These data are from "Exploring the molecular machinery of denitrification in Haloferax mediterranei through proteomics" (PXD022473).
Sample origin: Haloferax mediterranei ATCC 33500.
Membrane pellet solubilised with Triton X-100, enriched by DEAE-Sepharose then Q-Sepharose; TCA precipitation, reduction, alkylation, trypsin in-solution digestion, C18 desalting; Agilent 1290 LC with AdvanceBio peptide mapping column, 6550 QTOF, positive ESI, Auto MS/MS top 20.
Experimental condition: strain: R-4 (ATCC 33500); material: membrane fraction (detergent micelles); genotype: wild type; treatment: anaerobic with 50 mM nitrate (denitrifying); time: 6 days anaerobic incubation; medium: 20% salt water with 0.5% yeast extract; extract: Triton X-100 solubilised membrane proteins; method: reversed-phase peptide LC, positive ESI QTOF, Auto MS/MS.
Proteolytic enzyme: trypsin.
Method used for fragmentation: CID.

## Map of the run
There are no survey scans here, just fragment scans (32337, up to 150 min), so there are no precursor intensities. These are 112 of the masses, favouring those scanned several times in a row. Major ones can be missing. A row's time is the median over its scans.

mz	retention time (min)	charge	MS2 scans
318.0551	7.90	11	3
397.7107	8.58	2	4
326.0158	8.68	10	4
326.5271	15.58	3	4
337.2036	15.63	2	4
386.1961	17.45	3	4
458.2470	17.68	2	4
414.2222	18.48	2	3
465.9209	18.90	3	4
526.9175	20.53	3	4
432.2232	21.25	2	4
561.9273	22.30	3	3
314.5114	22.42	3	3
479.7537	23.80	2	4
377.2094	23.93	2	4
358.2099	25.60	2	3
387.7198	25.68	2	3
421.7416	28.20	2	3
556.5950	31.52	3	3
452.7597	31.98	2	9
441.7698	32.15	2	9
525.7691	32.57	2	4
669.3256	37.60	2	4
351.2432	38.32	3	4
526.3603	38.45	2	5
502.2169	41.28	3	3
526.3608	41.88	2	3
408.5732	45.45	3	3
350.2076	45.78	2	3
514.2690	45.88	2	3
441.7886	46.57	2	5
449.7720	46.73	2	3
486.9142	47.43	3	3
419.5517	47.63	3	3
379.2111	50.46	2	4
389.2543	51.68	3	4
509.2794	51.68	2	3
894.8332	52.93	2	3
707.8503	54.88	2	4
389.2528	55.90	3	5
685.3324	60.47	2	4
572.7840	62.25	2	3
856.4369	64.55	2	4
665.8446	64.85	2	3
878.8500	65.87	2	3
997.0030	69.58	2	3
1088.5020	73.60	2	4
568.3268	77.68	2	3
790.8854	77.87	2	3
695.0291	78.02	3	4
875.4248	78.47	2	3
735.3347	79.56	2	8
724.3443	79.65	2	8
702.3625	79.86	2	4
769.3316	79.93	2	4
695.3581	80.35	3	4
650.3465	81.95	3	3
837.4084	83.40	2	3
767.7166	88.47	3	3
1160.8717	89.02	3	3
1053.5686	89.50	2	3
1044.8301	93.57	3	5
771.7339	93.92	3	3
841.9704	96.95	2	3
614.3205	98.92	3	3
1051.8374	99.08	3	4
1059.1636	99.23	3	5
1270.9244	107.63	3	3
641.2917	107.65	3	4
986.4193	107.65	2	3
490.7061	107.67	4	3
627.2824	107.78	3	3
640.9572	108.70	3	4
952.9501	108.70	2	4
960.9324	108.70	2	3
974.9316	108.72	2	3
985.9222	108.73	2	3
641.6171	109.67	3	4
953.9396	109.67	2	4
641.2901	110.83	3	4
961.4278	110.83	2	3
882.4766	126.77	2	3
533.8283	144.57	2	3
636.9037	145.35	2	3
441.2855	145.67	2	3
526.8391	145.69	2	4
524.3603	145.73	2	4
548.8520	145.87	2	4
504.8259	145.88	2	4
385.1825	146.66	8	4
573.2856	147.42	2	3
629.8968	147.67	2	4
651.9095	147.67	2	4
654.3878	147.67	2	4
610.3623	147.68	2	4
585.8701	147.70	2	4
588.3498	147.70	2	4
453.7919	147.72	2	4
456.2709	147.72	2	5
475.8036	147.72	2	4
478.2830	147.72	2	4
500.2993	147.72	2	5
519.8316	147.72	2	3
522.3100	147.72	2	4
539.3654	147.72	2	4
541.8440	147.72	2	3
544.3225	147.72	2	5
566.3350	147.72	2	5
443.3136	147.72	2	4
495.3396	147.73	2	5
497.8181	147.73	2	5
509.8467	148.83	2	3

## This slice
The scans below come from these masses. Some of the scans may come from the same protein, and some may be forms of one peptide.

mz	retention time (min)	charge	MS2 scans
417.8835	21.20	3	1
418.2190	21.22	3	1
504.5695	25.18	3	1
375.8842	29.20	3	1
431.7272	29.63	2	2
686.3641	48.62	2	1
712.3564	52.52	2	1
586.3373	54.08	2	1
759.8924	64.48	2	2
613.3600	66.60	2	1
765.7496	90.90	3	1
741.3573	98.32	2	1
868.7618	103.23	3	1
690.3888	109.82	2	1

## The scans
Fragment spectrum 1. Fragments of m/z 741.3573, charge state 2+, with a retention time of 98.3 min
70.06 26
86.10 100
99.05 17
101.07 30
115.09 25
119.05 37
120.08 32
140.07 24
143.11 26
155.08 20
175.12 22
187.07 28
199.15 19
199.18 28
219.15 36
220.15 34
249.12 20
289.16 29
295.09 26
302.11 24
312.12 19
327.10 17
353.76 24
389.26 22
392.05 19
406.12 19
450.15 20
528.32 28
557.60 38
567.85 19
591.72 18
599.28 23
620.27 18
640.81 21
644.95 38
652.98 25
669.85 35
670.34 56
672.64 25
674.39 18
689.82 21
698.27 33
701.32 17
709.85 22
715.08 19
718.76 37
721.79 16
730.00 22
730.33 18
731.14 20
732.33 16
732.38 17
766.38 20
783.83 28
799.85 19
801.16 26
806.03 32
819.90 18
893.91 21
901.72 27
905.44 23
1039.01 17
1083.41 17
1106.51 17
Assigned peaks: no assignments
First choice: unassigned

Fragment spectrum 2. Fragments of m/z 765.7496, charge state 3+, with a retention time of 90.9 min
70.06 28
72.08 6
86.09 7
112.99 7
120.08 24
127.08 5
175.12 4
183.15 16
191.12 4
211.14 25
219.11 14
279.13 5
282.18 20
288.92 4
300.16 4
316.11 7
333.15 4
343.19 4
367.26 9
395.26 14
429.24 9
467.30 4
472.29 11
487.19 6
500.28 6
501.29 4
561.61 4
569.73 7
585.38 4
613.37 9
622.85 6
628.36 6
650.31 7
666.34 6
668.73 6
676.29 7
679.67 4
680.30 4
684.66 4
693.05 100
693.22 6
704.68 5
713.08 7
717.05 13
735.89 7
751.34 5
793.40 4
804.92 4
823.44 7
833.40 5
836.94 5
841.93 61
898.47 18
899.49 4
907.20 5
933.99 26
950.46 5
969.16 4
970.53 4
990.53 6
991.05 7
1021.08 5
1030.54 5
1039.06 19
Assigned peaks: 70.06 (imm(P)), 86.09 (imm(L/I)), 120.08 (imm(F)), 175.12 (y1), 191.12 (a2), 219.11 (b2), 282.18 (int(APL)), 395.26 (int(PLAL)), 429.24 (b4), 472.29 (a5), 500.28 (b5), 613.37 (b6), 735.89 (y13(2+)), 793.40 (y14(2+)), 804.92 (b15(2+)), 833.40 (y15-NH3(2+)), 841.93 (y15(2+)), 898.47 (y16(2+)), 933.99 (y17(2+)), 990.53 (y18(2+)), 1030.54 (y19-NH3(2+)), 1039.06 (y19(2+))
First choice: FAPLALPDSMQRPIAQAIAER
P(correct): 0.90
Close rivals: none close
From: Chlor_Arch_YYY domain-containing protein (HFX_0662, I3R2C6)

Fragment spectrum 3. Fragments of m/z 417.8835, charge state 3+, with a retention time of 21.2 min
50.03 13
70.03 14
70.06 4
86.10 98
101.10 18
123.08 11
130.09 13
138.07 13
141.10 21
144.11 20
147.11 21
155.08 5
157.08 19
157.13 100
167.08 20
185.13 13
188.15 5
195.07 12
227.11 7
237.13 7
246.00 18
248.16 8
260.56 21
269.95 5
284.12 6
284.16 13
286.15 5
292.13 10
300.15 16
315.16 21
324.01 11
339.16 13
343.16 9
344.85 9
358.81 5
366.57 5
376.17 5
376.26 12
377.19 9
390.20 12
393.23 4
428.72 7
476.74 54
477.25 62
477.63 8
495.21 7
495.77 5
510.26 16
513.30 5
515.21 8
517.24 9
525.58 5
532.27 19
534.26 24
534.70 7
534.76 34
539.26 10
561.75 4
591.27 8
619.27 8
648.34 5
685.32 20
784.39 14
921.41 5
Assigned peaks: 70.06 (imm(P)), 86.10 (imm(L/I)), 130.09 (y1-NH3), 147.11 (y1), 157.13 (a2), 185.13 (b2), 300.15 (b3), 315.16 (y3-H2O), 343.16 (y7(2+)), 390.20 (y4), 476.74 (y10(2+)), 477.25 (y10(2+) iso1), 534.26 (y11(2+)), 685.32 (y7), 784.39 (y8)
First choice: ALDPAVHASGGEK
P(correct): 0.90
Close rivals: none close
From: Chlor_Arch_YYY domain-containing protein (HFX_0662, I3R2C6)

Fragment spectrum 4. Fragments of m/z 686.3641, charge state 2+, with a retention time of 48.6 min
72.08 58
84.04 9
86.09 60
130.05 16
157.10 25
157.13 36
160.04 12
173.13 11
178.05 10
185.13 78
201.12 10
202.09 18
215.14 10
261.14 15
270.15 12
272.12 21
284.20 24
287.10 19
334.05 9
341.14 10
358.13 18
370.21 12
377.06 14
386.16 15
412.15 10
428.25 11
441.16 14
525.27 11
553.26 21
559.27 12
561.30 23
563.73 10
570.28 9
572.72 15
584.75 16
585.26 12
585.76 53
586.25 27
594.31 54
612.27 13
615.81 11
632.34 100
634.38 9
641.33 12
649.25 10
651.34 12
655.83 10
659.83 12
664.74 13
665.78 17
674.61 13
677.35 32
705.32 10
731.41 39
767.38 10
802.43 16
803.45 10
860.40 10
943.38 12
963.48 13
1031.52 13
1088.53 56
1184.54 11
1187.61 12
Assigned peaks: 72.08 (imm(V)), 86.09 (imm(L/I)), 157.10 (int(VG)), 157.13 (a2), 185.13 (b2), 272.12 (int(VGD)), 284.20 (b3), 386.16 (int(VGDN)), 553.26 (b6-NH3), 561.30 (y5), 570.28 (b6), 594.31 (y12(2+)), 632.34 (y6), 641.33 (b7), 677.35 (precursor-H2O(2+)), 731.41 (y7), 802.43 (y8), 1031.52 (y10), 1088.53 (y11), 1187.61 (y12)
First choice: ALVGDNAVASEVAR
P(correct): 0.99
Close rivals: none close
From: Chlor_Arch_YYY domain-containing protein (HFX_0662, I3R2C6)

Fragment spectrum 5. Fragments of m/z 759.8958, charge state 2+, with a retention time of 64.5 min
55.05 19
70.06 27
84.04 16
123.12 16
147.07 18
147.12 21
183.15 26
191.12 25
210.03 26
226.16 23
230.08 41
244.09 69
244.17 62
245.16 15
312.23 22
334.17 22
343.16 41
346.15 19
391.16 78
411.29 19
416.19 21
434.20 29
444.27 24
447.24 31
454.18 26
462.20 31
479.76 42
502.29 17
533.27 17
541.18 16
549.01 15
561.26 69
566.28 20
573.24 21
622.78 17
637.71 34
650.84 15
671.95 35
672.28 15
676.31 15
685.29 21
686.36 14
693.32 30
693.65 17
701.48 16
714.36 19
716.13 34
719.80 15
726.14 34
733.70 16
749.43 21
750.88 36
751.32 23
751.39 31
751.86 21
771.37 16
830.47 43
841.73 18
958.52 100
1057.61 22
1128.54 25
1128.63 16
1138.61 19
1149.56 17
Assigned peaks: 70.06 (imm(P)), 147.12 (y1), 191.12 (a2), 226.16 (y2-H2O), 244.17 (y2), 343.16 (int(GDAV)), 391.16 (b4), 434.20 (a5), 444.27 (y4), 462.20 (b5), 479.76 (y9(2+)), 561.26 (b6), 650.84 (y13(2+)), 686.36 (y14(2+)), 750.88 (precursor-H2O(2+)), 751.39 (precursor-NH3(2+)), 830.47 (y8), 958.52 (y9), 1057.61 (y10), 1128.63 (y11)
First choice: FAGDAVQASDLSLPK
P(correct): 0.99
Close rivals: none close
From: Chlor_Arch_YYY domain-containing protein (HFX_0662, I3R2C6)

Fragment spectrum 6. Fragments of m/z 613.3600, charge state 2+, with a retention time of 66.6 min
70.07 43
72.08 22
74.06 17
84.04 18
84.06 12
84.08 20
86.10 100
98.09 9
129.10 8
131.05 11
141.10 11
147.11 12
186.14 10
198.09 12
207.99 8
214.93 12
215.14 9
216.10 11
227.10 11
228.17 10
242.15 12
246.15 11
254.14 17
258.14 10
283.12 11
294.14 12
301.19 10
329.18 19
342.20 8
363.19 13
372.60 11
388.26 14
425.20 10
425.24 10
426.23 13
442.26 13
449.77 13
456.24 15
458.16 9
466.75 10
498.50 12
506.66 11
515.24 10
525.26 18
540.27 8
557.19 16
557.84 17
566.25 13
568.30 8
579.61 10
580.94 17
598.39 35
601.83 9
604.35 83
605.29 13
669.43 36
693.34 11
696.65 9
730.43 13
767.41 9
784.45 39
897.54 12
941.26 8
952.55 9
Assigned peaks: 70.07 (imm(P)), 84.04 (imm(Q-NH3)), 86.10 (imm(L/I)), 129.10 (y1-H2O), 147.11 (y1), 198.09 (b2-H2O), 216.10 (b2), 301.19 (a3), 329.18 (b3), 342.20 (int(LLD)), 388.26 (y3), 425.24 (b4-NH3), 442.26 (b4), 540.27 (b5-NH3), 598.39 (y5), 604.35 (precursor-H2O(2+)), 669.43 (y6), 784.45 (y7), 897.54 (y8)
First choice: QSLLDAPIIQK
P(correct): 0.99
Close rivals: none close
From: HGPRTase-like protein (apt2, I3R3H9)

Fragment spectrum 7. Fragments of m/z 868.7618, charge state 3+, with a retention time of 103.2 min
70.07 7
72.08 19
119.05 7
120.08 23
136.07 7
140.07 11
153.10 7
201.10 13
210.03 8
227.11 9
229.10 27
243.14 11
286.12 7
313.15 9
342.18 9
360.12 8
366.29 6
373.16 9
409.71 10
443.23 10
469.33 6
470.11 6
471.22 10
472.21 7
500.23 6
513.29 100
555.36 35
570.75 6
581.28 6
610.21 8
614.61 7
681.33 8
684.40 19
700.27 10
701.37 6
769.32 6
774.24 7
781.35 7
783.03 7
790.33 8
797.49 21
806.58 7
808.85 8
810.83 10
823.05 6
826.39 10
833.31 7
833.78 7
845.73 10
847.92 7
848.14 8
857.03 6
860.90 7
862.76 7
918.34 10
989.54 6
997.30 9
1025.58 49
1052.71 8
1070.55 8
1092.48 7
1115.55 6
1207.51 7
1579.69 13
Assigned peaks: 70.07 (imm(P)), 72.08 (imm(V)), 120.08 (imm(F)), 136.07 (imm(Y)), 201.10 (int(PM-CO)), 229.10 (int(PM)), 342.18 (int(PML)), 471.22 (int(PMLE)), 513.29 (y9(2+)), 555.36 (y5), 610.21 (b5-H2O), 684.40 (y6), 781.35 (b14-H2O(2+)), 797.49 (y7), 862.76 (precursor-H2O(3+)), 1025.58 (y9), 1070.55 (y19(2+)), 1579.69 (b14)
First choice: GDYEYFVHPISDGVPMLEPGLLR
P(correct): 0.60
Close rivals: none of these, probability 0.40
From: HGPRTase-like protein (apt2, I3R3H9), if the peptide is right

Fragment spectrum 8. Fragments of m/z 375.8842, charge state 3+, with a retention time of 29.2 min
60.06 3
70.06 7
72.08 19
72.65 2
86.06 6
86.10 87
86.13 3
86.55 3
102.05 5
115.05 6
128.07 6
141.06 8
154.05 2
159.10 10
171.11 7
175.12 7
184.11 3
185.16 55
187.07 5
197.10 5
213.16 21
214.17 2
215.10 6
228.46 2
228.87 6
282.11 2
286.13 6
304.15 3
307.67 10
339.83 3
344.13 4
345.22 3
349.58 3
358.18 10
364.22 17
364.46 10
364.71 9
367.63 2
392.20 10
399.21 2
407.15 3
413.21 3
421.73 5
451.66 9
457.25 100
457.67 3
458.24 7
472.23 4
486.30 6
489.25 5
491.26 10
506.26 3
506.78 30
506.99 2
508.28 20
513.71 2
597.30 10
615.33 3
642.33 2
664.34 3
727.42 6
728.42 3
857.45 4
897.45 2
Assigned peaks: 70.06 (imm(P)), 72.08 (imm(V)), 86.10 (imm(L/I)), 171.11 (int(VA)), 175.12 (y1), 185.16 (a2), 187.07 (int(AD)), 213.16 (b2), 307.67 (y5(2+)), 364.22 (y6(2+)), 413.21 (y7-NH3(2+)), 421.73 (y7(2+)), 457.25 (y8(2+)), 506.78 (y9(2+)), 597.30 (y5-NH3), 727.42 (y6)
First choice: IVADIEGRPR
P(correct): 0.99
Close rivals: none close
From: Polyketide cyclase (HFX_1059, I3R3G5)

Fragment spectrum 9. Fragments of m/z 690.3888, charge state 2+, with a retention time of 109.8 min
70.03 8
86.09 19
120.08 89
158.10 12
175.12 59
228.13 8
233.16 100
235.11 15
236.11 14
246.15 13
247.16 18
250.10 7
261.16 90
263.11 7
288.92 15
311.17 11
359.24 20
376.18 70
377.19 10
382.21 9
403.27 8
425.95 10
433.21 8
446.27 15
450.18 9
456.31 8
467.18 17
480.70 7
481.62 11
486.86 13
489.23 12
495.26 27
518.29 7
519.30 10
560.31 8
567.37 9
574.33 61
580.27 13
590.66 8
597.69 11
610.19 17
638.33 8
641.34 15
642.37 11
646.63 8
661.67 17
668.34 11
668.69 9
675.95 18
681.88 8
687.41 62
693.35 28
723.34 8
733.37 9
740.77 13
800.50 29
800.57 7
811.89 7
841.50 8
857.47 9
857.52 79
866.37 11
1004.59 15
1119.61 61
Assigned peaks: 86.09 (imm(L/I)), 120.08 (imm(F)), 175.12 (y1), 233.16 (a2), 246.15 (y2), 261.16 (b2), 359.24 (y3), 376.18 (b3), 446.27 (y4), 560.31 (y10(2+)), 574.33 (y5), 580.27 (b5), 681.88 (precursor-NH3(2+)), 687.41 (y6), 693.35 (b6), 800.50 (y7), 857.52 (y8), 1004.59 (y9), 1119.61 (y10)
First choice: FLDFGLLQSLAR
P(correct): 0.99
Close rivals: none close
From: Chlor_Arch_YYY domain-containing protein (HFX_0662, I3R2C6)

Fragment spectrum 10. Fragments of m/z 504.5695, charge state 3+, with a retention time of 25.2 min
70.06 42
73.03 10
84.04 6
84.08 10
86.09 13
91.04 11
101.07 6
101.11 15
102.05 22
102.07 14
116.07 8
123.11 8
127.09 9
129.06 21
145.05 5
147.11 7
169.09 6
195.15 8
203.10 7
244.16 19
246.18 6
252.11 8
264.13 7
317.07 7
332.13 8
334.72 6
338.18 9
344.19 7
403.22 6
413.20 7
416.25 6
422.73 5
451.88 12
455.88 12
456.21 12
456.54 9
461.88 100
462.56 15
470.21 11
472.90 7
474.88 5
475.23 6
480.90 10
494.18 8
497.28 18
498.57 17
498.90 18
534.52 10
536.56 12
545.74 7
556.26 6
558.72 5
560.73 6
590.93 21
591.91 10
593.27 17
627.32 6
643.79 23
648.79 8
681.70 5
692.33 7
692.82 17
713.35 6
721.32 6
Assigned peaks: 70.06 (imm(P)), 84.04 (imm(E-H2O)), 86.09 (imm(L/I)), 101.07 (a2), 101.11 (imm(K)), 102.05 (imm(E)), 129.06 (b2), 147.11 (y1), 246.18 (y2), 456.21 (b5), 497.28 (y4), 498.57 (precursor-H2O(3+)), 498.90 (precursor-NH3(3+)), 556.26 (int(PTELD)), 593.27 (y10(2+)), 643.79 (y11(2+)), 692.33 (y12(2+)), 713.35 (y6)
First choice: AGPTELDDSEHNVK
P(correct): 0.99
Close rivals: none close
From: HGPRTase-like protein (apt2, I3R3H9)

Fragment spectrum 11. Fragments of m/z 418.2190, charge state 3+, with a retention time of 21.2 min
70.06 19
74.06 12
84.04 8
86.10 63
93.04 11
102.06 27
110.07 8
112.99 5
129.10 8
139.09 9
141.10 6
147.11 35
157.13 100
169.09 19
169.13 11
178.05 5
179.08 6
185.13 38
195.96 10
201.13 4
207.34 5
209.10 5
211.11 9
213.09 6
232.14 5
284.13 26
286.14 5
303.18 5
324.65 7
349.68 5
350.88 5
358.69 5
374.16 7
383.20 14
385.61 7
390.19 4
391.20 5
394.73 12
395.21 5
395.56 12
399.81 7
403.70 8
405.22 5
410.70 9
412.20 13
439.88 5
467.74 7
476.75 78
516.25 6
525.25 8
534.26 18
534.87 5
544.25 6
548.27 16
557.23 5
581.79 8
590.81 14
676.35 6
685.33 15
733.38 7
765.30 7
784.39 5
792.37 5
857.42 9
Assigned peaks: 70.06 (imm(P)), 74.06 (y1(2+)), 86.10 (imm(L/I)), 102.06 (imm(E)), 110.07 (imm(H)), 147.11 (y1), 157.13 (a2), 169.09 (int(PA)), 185.13 (b2), 209.10 (int(HA)), 213.09 (int(DP)), 390.19 (y4), 412.20 (precursor-NH3(3+)), 467.74 (y10-H2O(2+)), 476.75 (y10(2+)), 525.25 (y11-H2O(2+)), 534.26 (y11(2+)), 548.27 (y6), 581.79 (y12-H2O(2+)), 590.81 (y12(2+)), 685.33 (y7), 784.39 (y8)
First choice: ALDPAVHASGGEK isolated at M+1
P(correct): 0.99
Close rivals: none close
From: Chlor_Arch_YYY domain-containing protein (HFX_0662, I3R2C6)

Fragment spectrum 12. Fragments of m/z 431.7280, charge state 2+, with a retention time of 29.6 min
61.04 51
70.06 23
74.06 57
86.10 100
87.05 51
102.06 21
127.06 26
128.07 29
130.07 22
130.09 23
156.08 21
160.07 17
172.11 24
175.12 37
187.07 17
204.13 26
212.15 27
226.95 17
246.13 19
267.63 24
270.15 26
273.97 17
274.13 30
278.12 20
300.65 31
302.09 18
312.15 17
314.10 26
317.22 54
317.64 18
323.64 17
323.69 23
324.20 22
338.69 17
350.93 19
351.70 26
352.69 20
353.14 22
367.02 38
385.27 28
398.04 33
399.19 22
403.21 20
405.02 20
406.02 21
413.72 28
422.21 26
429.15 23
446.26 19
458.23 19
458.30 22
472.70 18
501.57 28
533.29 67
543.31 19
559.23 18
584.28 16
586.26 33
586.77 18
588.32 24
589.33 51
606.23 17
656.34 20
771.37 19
Assigned peaks: 86.10 (imm(L/I)), 102.06 (a1), 130.09 (y1-NH3), 204.13 (y2), 312.15 (b3-H2O), 317.22 (y3), 399.19 (b4-H2O), 446.26 (y4), 533.29 (y5)
First choice: ESLSELGK
P(correct): 0.95
Close rivals: none close
From: Bacteriocin (HFX_2191, I3R6M0)

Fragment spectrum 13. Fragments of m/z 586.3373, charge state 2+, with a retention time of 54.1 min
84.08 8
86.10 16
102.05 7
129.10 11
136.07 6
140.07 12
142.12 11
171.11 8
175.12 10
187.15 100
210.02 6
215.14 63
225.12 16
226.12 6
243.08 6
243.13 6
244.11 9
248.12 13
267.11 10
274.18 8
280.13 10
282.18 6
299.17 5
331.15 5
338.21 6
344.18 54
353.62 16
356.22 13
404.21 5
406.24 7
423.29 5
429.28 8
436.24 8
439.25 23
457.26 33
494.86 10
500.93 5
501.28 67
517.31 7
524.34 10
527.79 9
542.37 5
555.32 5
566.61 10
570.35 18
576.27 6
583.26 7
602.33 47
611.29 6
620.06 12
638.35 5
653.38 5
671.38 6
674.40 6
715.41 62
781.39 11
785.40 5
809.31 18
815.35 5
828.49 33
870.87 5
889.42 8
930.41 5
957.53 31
Assigned peaks: 86.10 (imm(L/I)), 102.05 (imm(E)), 175.12 (y1), 187.15 (a2), 215.14 (b2), 338.21 (int(IEI-H2O)), 344.18 (b3), 356.22 (int(IEI)), 406.24 (y7-NH3(2+)), 439.25 (b4-H2O), 457.26 (b4), 501.28 (y4), 570.35 (b5), 602.33 (y5), 653.38 (b6-H2O), 671.38 (b6), 715.41 (y6), 828.49 (y7), 957.53 (y8)
First choice: TIEILTPTQR
P(correct): 0.99
Close rivals: none close
From: Chlor_Arch_YYY domain-containing protein (HFX_0662, I3R2C6)

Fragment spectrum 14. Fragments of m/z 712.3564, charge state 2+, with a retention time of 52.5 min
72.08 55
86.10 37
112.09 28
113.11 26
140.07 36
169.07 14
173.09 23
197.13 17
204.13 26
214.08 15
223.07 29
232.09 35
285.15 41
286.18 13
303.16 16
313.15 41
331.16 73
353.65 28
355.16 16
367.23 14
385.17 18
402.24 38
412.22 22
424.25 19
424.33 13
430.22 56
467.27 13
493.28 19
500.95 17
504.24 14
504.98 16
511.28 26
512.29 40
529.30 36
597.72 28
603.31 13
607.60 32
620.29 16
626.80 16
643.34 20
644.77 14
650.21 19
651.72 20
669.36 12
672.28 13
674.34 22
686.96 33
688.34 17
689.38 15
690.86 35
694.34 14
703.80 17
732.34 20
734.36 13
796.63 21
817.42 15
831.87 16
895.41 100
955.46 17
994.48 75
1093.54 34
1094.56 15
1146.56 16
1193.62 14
Assigned peaks: 72.08 (imm(V)), 112.09 (imm(R-NH3)), 214.08 (b3-H2O), 232.09 (b3), 303.16 (a4), 313.15 (b4-H2O), 331.16 (b4), 402.24 (a5), 412.22 (b5-H2O), 430.22 (b5), 504.24 (y4), 511.28 (b6-H2O), 529.30 (b6), 603.31 (y5), 732.34 (y6), 895.41 (y7), 994.48 (y8), 1093.54 (y9)
First choice: SGSVVVYEVEEAR
P(correct): 0.99
Close rivals: none close
From: Chlor_Arch_YYY domain-containing protein (HFX_0662, I3R2C6)

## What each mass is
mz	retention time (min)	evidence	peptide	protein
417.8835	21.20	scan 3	ALDPAVHASGGEK	Chlor_Arch_YYY domain-containing protein (I3R2C6)
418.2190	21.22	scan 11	ALDPAVHASGGEK isolated at M+1	Chlor_Arch_YYY domain-containing protein (I3R2C6)
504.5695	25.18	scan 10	AGPTELDDSEHNVK	apt2
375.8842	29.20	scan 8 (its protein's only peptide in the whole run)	IVADIEGRPR	Polyketide cyclase (I3R3G5) (rests on one peptide)
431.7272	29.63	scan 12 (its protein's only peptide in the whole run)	ESLSELGK	Bacteriocin (I3R6M0) (rests on one peptide)
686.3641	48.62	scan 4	ALVGDNAVASEVAR	Chlor_Arch_YYY domain-containing protein (I3R2C6)
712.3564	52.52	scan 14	SGSVVVYEVEEAR	Chlor_Arch_YYY domain-containing protein (I3R2C6)
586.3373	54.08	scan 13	TIEILTPTQR	Chlor_Arch_YYY domain-containing protein (I3R2C6)
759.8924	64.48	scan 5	FAGDAVQASDLSLPK	Chlor_Arch_YYY domain-containing protein (I3R2C6)
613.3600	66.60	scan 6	QSLLDAPIIQK	apt2
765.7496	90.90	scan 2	FAPLALPDSMQRPIAQAIAER	Chlor_Arch_YYY domain-containing protein (I3R2C6)
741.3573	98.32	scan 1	unassigned	-
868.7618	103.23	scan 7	GDYEYFVHPISDGVPMLEPGLLR (uncertain)	apt2, if the peptide is right
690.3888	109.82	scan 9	FLDFGLLQSLAR	Chlor_Arch_YYY domain-containing protein (I3R2C6)

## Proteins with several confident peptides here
- Scans 2, 3, 4, 5, 9, 11, 13 and 14: 7 peptides of Chlor_Arch_YYY domain-containing protein (HFX_0662, I3R2C6). These scans cover residues 122-146, 240-260, 384-397, 432-441, 577-591 and 775-787 of its 789 residues.
- Scans 6 and 10: 2 peptides of HGPRTase-like protein (apt2, I3R3H9). These scans cover residues 6-16 and 154-167 of its 188 residues. Scan 7 may belong here too.